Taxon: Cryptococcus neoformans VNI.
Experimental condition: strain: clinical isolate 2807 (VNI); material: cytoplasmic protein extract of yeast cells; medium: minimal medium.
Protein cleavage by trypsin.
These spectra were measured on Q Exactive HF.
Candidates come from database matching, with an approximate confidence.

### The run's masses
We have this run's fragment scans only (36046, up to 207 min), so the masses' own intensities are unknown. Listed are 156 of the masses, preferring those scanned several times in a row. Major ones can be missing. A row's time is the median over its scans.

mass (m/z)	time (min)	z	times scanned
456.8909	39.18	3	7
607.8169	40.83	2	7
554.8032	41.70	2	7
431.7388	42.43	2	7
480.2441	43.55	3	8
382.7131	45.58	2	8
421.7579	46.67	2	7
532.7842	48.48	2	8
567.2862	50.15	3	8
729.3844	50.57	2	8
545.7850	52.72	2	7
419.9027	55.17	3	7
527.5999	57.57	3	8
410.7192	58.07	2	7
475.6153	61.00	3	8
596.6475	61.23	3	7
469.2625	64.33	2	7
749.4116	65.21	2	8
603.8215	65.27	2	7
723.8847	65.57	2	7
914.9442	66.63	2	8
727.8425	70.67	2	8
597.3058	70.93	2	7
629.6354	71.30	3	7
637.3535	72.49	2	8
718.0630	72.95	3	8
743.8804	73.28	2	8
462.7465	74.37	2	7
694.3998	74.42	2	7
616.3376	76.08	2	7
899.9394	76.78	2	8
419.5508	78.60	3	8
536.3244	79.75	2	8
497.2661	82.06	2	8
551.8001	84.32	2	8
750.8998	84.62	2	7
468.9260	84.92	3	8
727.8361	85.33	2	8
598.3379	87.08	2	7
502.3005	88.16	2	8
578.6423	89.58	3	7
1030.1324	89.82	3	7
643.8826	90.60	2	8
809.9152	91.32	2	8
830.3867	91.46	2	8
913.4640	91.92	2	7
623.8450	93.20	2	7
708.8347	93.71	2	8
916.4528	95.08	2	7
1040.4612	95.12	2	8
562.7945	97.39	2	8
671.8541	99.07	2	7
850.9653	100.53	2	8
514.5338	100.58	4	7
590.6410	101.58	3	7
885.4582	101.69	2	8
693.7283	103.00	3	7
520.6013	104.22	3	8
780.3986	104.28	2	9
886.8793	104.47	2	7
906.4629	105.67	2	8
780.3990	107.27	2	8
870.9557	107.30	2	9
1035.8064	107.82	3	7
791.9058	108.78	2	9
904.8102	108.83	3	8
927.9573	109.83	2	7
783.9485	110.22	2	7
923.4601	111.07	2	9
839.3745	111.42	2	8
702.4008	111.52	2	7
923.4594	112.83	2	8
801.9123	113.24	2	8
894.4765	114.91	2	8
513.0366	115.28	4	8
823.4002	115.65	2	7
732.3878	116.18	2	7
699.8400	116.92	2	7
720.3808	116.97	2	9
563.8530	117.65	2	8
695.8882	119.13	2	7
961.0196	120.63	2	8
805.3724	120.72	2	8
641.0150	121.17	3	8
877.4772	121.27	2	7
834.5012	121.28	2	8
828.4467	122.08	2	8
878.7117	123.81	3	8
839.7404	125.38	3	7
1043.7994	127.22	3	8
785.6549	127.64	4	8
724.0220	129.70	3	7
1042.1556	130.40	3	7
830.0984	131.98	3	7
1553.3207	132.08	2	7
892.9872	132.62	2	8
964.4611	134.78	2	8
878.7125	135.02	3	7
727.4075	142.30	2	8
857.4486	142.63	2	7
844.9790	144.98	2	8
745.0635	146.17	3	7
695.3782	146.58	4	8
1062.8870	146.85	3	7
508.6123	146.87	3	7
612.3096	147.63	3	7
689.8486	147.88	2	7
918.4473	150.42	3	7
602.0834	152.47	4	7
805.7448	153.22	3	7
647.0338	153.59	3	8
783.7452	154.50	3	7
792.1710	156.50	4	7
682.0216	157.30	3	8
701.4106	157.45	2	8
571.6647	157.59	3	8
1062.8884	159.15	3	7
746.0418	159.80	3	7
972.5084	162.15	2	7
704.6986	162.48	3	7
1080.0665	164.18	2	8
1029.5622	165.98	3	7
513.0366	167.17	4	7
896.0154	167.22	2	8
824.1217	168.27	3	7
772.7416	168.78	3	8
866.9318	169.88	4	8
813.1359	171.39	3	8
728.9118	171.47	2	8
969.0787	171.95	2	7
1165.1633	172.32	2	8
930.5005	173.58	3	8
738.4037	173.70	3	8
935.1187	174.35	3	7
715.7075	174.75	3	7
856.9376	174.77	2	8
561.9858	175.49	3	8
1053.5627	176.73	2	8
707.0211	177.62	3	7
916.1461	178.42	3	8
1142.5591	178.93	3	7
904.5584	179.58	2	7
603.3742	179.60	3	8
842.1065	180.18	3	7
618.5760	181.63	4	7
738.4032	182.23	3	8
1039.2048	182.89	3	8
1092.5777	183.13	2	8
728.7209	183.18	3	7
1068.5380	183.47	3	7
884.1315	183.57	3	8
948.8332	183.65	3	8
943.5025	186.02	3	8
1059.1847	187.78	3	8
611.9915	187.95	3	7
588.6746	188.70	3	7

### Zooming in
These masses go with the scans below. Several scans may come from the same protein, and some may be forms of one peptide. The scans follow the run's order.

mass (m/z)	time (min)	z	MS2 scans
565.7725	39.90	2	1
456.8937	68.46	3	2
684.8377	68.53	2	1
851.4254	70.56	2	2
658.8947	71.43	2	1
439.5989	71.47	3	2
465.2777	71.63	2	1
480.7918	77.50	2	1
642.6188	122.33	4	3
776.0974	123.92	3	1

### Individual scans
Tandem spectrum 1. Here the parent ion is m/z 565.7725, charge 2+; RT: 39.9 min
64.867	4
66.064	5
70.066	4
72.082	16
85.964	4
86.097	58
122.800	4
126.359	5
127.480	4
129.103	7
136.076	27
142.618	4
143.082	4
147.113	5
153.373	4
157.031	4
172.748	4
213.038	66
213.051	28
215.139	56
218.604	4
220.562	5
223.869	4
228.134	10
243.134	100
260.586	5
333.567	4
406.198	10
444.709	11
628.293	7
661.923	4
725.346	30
Matches:
  IEYPSGSYSK [0.90]
Protein: Alginate lyase (CNAG_03413, J9VQ85)
Peaks accounted for: {"147.113": "y1", "628.293": "y6", "725.346": "y7", "444.709": "y8(2+)", "243.134": "b2", "406.198": "b3", "129.103": "y1-H2O", "215.139": "a2", "70.066": "Imm-P", "86.097": "Imm-L/I", "136.076": "Imm-Y"}

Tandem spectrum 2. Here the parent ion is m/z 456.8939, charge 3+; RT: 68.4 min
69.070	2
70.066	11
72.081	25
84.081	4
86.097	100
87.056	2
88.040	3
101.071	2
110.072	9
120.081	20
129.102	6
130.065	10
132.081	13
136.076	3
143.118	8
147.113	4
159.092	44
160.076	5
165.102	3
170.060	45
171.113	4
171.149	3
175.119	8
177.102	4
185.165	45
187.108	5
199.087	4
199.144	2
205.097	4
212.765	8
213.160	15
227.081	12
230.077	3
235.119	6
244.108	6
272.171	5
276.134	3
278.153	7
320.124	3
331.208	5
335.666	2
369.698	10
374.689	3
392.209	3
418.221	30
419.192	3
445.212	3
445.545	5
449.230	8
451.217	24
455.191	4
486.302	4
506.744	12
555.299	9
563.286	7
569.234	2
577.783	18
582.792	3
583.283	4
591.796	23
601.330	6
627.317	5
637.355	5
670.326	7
Matches:
  WGLDNLDHSGVR [0.99]
Protein: assimilatory sulfite reductase (NADPH) (CNAG_05070, J9VNZ3)
Peaks accounted for: {"175.119": "y1", "331.208": "y3", "555.299": "y5", "278.153": "y5(2+)", "670.326": "y6", "335.666": "y6(2+)", "392.209": "y7(2+)", "449.230": "y8(2+)", "506.744": "y9(2+)", "563.286": "y10(2+)", "591.796": "y11(2+)", "244.108": "b2", "582.792": "y11-H2O(2+)", "583.283": "y11-NH3(2+)", "569.234": "b5-NH3", "451.217": "prec-NH3(3+)", "143.118": "int GL-CO", "171.113": "int GL", "230.077": "int DN", "72.081": "Imm-V", "86.097": "Imm-L/I", "87.056": "Imm-N", "88.040": "Imm-D", "110.072": "Imm-H", "159.092": "Imm-W"}

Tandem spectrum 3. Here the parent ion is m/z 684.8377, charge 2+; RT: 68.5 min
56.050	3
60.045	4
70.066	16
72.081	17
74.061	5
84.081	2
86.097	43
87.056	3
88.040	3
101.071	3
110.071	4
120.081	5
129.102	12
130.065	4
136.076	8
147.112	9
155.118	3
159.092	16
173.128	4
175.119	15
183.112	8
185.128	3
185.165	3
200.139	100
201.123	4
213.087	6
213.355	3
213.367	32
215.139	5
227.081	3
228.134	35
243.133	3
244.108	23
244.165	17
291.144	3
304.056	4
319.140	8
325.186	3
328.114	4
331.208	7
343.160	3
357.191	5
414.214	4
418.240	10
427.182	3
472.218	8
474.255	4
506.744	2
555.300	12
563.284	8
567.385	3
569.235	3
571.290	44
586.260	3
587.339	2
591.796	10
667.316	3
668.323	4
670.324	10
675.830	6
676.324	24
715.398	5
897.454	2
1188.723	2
Same neutral mass as scan 2, in a different charge state and at about the same time. Shared peaks include that scan's b2, y1, y3, y5, y6, y9(2+), y10(2+) and y11(2+).
Matches:
  WGLDNLDHSGVR [0.99]
Protein: assimilatory sulfite reductase (NADPH) (CNAG_05070, J9VNZ3)
Peaks accounted for: {"175.119": "y1", "331.208": "y3", "418.240": "y4", "555.300": "y5", "670.324": "y6", "897.454": "y8", "506.744": "y9(2+)", "563.284": "y10(2+)", "591.796": "y11(2+)", "244.108": "b2", "357.191": "b3", "472.218": "b4", "586.260": "b5", "569.235": "b5-NH3", "675.830": "prec-H2O(2+)", "676.324": "prec-NH3(2+)", "343.160": "int LDN", "60.045": "Imm-S", "72.081": "Imm-V", "86.097": "Imm-L/I", "87.056": "Imm-N", "88.040": "Imm-D", "110.071": "Imm-H", "159.092": "Imm-W"}
Looks chimeric with: NLPDDVQITEPK, charge 2, m/z 684.85; its peaks: y1 147.112, b2 228.134, y2 244.165, b3 325.186, y4 474.255, y5 587.339, y6 715.398

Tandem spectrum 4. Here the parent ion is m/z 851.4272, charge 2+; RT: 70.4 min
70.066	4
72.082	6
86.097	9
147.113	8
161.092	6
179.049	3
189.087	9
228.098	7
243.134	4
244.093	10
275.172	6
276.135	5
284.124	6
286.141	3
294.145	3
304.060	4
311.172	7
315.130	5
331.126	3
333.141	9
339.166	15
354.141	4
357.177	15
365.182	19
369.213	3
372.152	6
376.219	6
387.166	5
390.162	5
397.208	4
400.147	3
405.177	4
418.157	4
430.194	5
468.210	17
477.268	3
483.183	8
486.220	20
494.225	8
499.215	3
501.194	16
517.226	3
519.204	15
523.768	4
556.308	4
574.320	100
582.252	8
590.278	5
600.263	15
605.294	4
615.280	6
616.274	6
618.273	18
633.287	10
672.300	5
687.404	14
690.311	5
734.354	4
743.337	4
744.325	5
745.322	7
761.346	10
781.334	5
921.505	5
Matches:
  TSGSGEVYAYIPTTQK [0.90]
Protein: Alginate lyase (CNAG_03413, J9VQ85)
Peaks accounted for: {"147.113": "y1", "275.172": "y2", "376.219": "y3", "477.268": "y4", "574.320": "y5", "687.404": "y6", "921.505": "y8", "189.087": "b2", "333.141": "b4", "390.162": "b5", "519.204": "b6", "618.273": "b7", "781.334": "b8", "556.308": "y5-H2O", "228.098": "b3-H2O", "315.130": "b4-H2O", "372.152": "b5-H2O", "501.194": "b6-H2O", "600.263": "b7-H2O", "161.092": "a2", "590.278": "a7", "286.141": "int GEV", "331.126": "int GSGE", "70.066": "Imm-P", "72.082": "Imm-V", "86.097": "Imm-L/I"}

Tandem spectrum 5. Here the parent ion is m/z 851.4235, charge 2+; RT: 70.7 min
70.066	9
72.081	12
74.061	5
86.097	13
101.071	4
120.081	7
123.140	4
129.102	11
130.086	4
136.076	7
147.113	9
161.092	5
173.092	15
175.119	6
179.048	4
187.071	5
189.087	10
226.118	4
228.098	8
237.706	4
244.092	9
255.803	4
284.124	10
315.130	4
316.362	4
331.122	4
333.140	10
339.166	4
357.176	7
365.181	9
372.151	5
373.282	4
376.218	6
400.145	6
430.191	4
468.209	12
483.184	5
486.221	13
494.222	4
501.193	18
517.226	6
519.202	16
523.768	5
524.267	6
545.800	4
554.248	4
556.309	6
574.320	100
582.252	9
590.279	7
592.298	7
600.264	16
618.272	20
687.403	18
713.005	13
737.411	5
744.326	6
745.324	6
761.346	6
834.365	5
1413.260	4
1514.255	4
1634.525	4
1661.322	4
Same precursor as scan 4 and at about the same time. Shared peaks include scan 4's b2, b4, b6, b7, y1, y3, y5 and y6.
Matches:
  TSGSGEVYAYIPTTQK [0.99]
Protein: Alginate lyase (CNAG_03413, J9VQ85)
Peaks accounted for: {"147.113": "y1", "376.218": "y3", "574.320": "y5", "687.403": "y6", "189.087": "b2", "333.140": "b4", "519.202": "b6", "618.272": "b7", "129.102": "y1-H2O", "130.086": "y1-NH3", "556.309": "y5-H2O", "228.098": "b3-H2O", "315.130": "b4-H2O", "372.151": "b5-H2O", "501.193": "b6-H2O", "600.264": "b7-H2O", "834.365": "b9-H2O", "74.061": "a1", "161.092": "a2", "590.279": "a7", "187.071": "int GE", "331.122": "int GSGE", "70.066": "Imm-P", "72.081": "Imm-V", "86.097": "Imm-L/I", "101.071": "Imm-Q", "136.076": "Imm-Y"}

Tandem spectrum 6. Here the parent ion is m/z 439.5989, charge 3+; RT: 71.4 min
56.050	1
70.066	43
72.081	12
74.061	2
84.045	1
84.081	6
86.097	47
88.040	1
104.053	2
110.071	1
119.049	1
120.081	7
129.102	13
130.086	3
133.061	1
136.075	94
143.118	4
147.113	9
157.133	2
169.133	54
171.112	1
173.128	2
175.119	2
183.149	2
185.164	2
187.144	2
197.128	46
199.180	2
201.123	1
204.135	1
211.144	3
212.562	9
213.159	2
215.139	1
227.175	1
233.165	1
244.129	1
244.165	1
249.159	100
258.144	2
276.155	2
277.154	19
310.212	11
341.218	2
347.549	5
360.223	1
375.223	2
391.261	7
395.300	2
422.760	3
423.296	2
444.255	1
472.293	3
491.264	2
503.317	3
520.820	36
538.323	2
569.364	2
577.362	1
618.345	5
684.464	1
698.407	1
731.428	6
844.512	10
Matches:
  YLPVLIDKVEK [0.99]
Protein: assimilatory sulfite reductase (NADPH) (CNAG_05070, J9VNZ3)
Peaks accounted for: {"147.113": "y1", "74.061": "y1(2+)", "276.155": "y2", "375.223": "y3", "503.317": "y4", "618.345": "y5", "731.428": "y6", "844.512": "y7", "422.760": "y7(2+)", "472.293": "y8(2+)", "520.820": "y9(2+)", "347.549": "y9(3+)", "577.362": "y10(2+)", "277.154": "b2", "129.102": "y1-H2O", "130.086": "y1-NH3", "258.144": "y2-H2O", "249.159": "a2", "169.133": "int PV-CO", "183.149": "int LP-CO", "185.164": "int VL-CO", "197.128": "int PV", "199.180": "int LI-CO", "211.144": "int LP", "213.159": "int VL", "227.175": "int LI", "244.129": "int DK", "310.212": "int LPV", "423.296": "int LPVL", "538.323": "int PVLID", "70.066": "Imm-P", "72.081": "Imm-V", "84.045": "Imm-E-H2O", "84.081": "Imm-K-NH3", "86.097": "Imm-L/I", "88.040": "Imm-D", "136.075": "Imm-Y"}

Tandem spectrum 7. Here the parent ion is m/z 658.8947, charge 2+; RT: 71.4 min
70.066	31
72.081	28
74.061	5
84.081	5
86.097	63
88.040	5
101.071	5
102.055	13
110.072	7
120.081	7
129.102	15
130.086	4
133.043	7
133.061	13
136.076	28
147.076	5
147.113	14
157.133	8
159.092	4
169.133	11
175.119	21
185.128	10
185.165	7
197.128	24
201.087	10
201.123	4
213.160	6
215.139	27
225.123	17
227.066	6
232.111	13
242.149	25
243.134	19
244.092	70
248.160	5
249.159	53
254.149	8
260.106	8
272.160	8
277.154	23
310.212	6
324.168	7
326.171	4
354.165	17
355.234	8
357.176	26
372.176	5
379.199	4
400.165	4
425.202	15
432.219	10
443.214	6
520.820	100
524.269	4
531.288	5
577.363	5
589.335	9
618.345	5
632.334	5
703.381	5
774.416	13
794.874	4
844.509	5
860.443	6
Same neutral mass as scan 6, in a different charge state and at about the same time. Recurring here: scan 6's b2, y1, y5, y7, y9(2+) and y10(2+).
Matches:
  YLPVLIDKVEK [0.99]
Protein: assimilatory sulfite reductase (NADPH) (CNAG_05070, J9VNZ3)
Peaks accounted for: {"147.113": "y1", "618.345": "y5", "844.509": "y7", "520.820": "y9(2+)", "577.363": "y10(2+)", "277.154": "b2", "129.102": "y1-H2O", "130.086": "y1-NH3", "249.159": "a2", "310.212": "int LPV", "70.066": "Imm-P", "72.081": "Imm-V", "84.081": "Imm-K-NH3", "86.097": "Imm-L/I", "88.040": "Imm-D", "102.055": "Imm-E", "136.076": "Imm-Y"}
Looks chimeric with: ELEAVANPIMTK, charge 2, m/z 658.35; its peaks: b2 243.134, y2 248.160, b3 372.176, y3 379.199, b4 443.214, y5 589.335, y6 703.381, y7 774.416

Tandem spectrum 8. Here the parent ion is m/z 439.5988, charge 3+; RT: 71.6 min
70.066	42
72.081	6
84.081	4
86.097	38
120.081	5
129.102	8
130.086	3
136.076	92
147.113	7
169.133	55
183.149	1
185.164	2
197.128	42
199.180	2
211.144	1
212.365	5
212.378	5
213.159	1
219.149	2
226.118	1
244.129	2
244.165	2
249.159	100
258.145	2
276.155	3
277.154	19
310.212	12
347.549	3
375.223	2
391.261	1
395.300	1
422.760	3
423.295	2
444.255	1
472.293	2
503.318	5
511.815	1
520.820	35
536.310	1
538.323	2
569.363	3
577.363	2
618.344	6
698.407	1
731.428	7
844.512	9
Same neutral mass as scan 7, in a different charge state and at about the same time. The peaks in common include that scan's b2, y1, y5, y7, y9(2+) and y10(2+).
Matches:
  YLPVLIDKVEK [0.99]
Protein: assimilatory sulfite reductase (NADPH) (CNAG_05070, J9VNZ3)
Peaks accounted for: {"147.113": "y1", "276.155": "y2", "375.223": "y3", "503.318": "y4", "618.344": "y5", "731.428": "y6", "844.512": "y7", "422.760": "y7(2+)", "472.293": "y8(2+)", "520.820": "y9(2+)", "347.549": "y9(3+)", "577.363": "y10(2+)", "277.154": "b2", "129.102": "y1-H2O", "130.086": "y1-NH3", "258.145": "y2-H2O", "511.815": "y9-H2O(2+)", "249.159": "a2", "169.133": "int PV-CO", "183.149": "int LP-CO", "185.164": "int VL-CO", "197.128": "int PV", "211.144": "int LP", "213.159": "int VL", "244.129": "int DK", "310.212": "int LPV", "423.295": "int LPVL", "538.323": "int PVLID", "70.066": "Imm-P", "72.081": "Imm-V", "84.081": "Imm-K-NH3", "86.097": "Imm-L/I", "136.076": "Imm-Y"}

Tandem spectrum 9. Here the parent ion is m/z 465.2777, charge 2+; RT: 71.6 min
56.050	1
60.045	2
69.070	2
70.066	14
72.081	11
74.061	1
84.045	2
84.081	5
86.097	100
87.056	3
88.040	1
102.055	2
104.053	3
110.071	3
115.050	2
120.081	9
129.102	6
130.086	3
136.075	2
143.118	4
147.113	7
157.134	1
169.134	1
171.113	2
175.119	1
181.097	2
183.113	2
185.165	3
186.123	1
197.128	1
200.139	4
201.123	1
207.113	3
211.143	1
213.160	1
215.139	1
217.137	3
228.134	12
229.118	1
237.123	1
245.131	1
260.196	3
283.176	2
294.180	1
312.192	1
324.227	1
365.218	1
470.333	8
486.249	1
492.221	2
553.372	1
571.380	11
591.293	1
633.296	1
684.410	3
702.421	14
Matches: not identified

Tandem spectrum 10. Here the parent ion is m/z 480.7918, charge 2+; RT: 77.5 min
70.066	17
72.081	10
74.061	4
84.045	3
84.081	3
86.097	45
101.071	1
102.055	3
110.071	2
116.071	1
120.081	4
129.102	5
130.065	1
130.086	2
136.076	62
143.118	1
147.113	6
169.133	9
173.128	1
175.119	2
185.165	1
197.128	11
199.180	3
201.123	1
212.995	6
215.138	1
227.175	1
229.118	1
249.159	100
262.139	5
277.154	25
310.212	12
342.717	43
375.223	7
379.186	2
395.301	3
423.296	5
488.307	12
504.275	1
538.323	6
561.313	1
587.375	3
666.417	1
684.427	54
Compared with scan 8, this peptide measures about 356.21 Da lighter. Recurring here: that scan's b2 and y1. Moved by the same mass, divided by the ion's charge: scan 8's y5 to 262.139 (y2 here), y6 to 375.223 (y3 here), y7 to 488.307 (y4 here), y9(2+) to 342.717 (y6(2+) here).
Matches:
  YLPVLIDK [0.99]
Protein: assimilatory sulfite reductase (NADPH) (CNAG_05070, J9VNZ3)
Peaks accounted for: {"147.113": "y1", "262.139": "y2", "375.223": "y3", "488.307": "y4", "587.375": "y5", "684.427": "y6", "342.717": "y6(2+)", "277.154": "b2", "129.102": "y1-H2O", "130.086": "y1-NH3", "666.417": "y6-H2O", "249.159": "a2", "169.133": "int PV-CO", "197.128": "int PV", "199.180": "int LI-CO", "201.123": "int ID-CO", "227.175": "int LI", "229.118": "int ID", "310.212": "int LPV", "423.296": "int LPVL", "538.323": "int PVLID", "70.066": "Imm-P", "72.081": "Imm-V", "84.081": "Imm-K-NH3", "86.097": "Imm-L/I", "136.076": "Imm-Y"}

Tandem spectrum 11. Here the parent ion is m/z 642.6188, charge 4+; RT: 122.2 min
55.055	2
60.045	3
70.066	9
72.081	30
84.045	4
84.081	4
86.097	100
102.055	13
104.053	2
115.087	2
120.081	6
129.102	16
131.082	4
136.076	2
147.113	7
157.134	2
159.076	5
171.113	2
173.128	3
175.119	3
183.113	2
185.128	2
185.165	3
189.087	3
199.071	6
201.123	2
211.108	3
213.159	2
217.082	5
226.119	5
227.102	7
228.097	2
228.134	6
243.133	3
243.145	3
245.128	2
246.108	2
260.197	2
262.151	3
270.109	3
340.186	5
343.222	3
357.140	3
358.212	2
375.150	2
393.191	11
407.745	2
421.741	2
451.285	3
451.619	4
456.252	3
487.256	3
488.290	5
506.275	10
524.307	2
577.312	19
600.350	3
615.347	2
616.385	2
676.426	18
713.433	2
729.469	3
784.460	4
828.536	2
Matches:
  LNKPFLESASEPEILAVLKPMIK [0.99]
Protein: assimilatory sulfite reductase (NADPH) (CNAG_05070, J9VNZ3)
Peaks accounted for: {"147.113": "y1", "260.197": "y2", "488.290": "y4", "616.385": "y5", "729.469": "y6", "828.536": "y7", "676.426": "y12(2+)", "451.285": "y12(3+)", "784.460": "y14(2+)", "228.134": "b2", "600.350": "b5", "713.433": "b6", "421.741": "b7(2+)", "129.102": "y1-H2O", "211.108": "b2-NH3", "456.252": "b8-H2O(2+)", "131.082": "int SA-CO", "157.134": "int LA-CO", "159.076": "int SA", "171.113": "int AV", "185.128": "int LA", "185.165": "int VL-CO", "189.087": "int ES-CO", "199.071": "int ES-H2O", "213.159": "int VL", "217.082": "int ES", "227.102": "int EP", "228.097": "int SAS-H2O", "243.133": "int LE", "243.145": "int NK", "245.128": "int PF", "246.108": "int SAS", "340.186": "int PEI", "358.212": "int PFL", "375.150": "int ESAS", "487.256": "int PFLE", "524.307": "int PEILA", "60.045": "Imm-S", "70.066": "Imm-P", "72.081": "Imm-V", "84.045": "Imm-E-H2O", "84.081": "Imm-K-NH3", "86.097": "Imm-L/I", "102.055": "Imm-E", "104.053": "Imm-M", "120.081": "Imm-F", "451.619": "y12(3+) isotope"}

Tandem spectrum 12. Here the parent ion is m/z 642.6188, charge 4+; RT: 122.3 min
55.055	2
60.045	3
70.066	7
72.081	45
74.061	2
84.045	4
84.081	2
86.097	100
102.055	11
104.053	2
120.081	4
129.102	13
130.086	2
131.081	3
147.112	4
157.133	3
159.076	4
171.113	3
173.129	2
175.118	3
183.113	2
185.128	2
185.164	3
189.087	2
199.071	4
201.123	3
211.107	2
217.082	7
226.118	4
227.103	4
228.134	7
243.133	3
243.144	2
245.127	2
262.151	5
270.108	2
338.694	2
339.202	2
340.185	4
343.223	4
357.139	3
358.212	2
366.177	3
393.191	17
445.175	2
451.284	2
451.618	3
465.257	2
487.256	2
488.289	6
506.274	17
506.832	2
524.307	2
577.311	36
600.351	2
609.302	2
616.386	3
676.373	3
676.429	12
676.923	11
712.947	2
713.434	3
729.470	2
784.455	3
Same precursor as scan 11 and at about the same time. Shared peaks include that scan's b5, b6, y1, y4, y5, y6, y12(3+) and y14(2+).
Matches:
  LNKPFLESASEPEILAVLKPMIK [0.99]
Protein: assimilatory sulfite reductase (NADPH) (CNAG_05070, J9VNZ3)
Peaks accounted for: {"147.112": "y1", "74.061": "y1(2+)", "488.289": "y4", "616.386": "y5", "729.470": "y6", "506.832": "y9(2+)", "451.284": "y12(3+)", "784.455": "y14(2+)", "228.134": "b2", "600.351": "b5", "713.434": "b6", "465.257": "b8(2+)", "129.102": "y1-H2O", "130.086": "y1-NH3", "211.107": "b2-NH3", "339.202": "b3-NH3", "131.081": "int SA-CO", "157.133": "int LA-CO", "159.076": "int SA", "171.113": "int AV", "185.128": "int LA", "189.087": "int ES-CO", "199.071": "int ES-H2O", "217.082": "int ES", "227.103": "int EP", "243.133": "int LE", "243.144": "int NK", "245.127": "int PF", "340.185": "int PEI", "358.212": "int PFL", "487.256": "int PFLE", "524.307": "int PEILA", "60.045": "Imm-S", "70.066": "Imm-P", "72.081": "Imm-V", "84.045": "Imm-E-H2O", "84.081": "Imm-K-NH3", "86.097": "Imm-L/I", "102.055": "Imm-E", "104.053": "Imm-M", "120.081": "Imm-F", "451.618": "y12(3+) isotope"}

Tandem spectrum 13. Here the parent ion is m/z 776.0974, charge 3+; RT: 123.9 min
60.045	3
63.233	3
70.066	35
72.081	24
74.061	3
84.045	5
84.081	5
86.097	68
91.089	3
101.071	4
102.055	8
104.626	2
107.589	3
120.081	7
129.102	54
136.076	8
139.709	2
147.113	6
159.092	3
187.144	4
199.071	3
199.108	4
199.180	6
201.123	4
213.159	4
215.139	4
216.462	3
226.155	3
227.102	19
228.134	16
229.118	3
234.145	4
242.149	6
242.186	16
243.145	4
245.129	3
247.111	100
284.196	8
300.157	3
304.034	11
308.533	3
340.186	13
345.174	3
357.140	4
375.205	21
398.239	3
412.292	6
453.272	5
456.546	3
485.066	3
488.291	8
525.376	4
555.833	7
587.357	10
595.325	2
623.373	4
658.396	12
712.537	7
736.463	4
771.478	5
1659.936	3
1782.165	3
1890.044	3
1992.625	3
Against scan 11, this peptide measures about 241.18 Da lighter. Recurring here: that scan's b2. Moved by the same mass, divided by the ion's charge: scan 11's y4 to 247.111 (y2 here), y5 to 375.205 (y3 here), y6 to 488.291 (y4 here), y7 to 587.357 (y5 here), y12(2+) to 555.833 (y10(2+) here).
Matches:
  LNKPFLESASEPEILAVLKPM [0.90]
Protein: assimilatory sulfite reductase (NADPH) (CNAG_05070, J9VNZ3)
Peaks accounted for: {"247.111": "y2", "375.205": "y3", "488.291": "y4", "587.357": "y5", "658.396": "y6", "771.478": "y7", "555.833": "y10(2+)", "228.134": "b2", "199.108": "int EP-CO", "213.159": "int VL", "226.155": "int KP", "227.102": "int EP", "242.186": "int LK", "243.145": "int NK", "245.129": "int PF", "284.196": "int LAV", "340.186": "int PEI", "412.292": "int AVLK", "453.272": "int PEIL", "623.373": "int PEILAV", "60.045": "Imm-S", "70.066": "Imm-P", "72.081": "Imm-V", "84.045": "Imm-E-H2O", "84.081": "Imm-K-NH3", "86.097": "Imm-L/I", "102.055": "Imm-E", "120.081": "Imm-F"}

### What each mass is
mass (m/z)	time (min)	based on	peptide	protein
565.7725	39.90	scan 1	IEYPSGSYSK	Alginate lyase (J9VQ85)
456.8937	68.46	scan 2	WGLDNLDHSGVR	assimilatory sulfite reductase (NADPH) (J9VNZ3)
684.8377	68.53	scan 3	WGLDNLDHSGVR	assimilatory sulfite reductase (NADPH) (J9VNZ3)
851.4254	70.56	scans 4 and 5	TSGSGEVYAYIPTTQK	Alginate lyase (J9VQ85)
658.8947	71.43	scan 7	YLPVLIDKVEK	assimilatory sulfite reductase (NADPH) (J9VNZ3)
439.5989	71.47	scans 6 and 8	YLPVLIDKVEK	assimilatory sulfite reductase (NADPH) (J9VNZ3)
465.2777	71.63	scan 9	unassigned	-
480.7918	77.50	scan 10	YLPVLIDK	assimilatory sulfite reductase (NADPH) (J9VNZ3)
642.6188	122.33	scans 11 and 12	LNKPFLESASEPEILAVLKPMIK	assimilatory sulfite reductase (NADPH) (J9VNZ3)
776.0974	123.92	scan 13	LNKPFLESASEPEILAVLKPM	assimilatory sulfite reductase (NADPH) (J9VNZ3)

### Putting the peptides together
- Scans 1, 4 and 5: 2 peptides of Alginate lyase (CNAG_03413, J9VQ85). These scans cover residues 142-151 and 228-243 of its 396 residues.
- Scans 2, 3, 6, 7, 8, 10, 11, 12 and 13: 5 peptides of assimilatory sulfite reductase (NADPH) (CNAG_05070, J9VNZ3). These scans cover residues 1210-1221, 1243-1253 and 1307-1329 of its 1375 residues.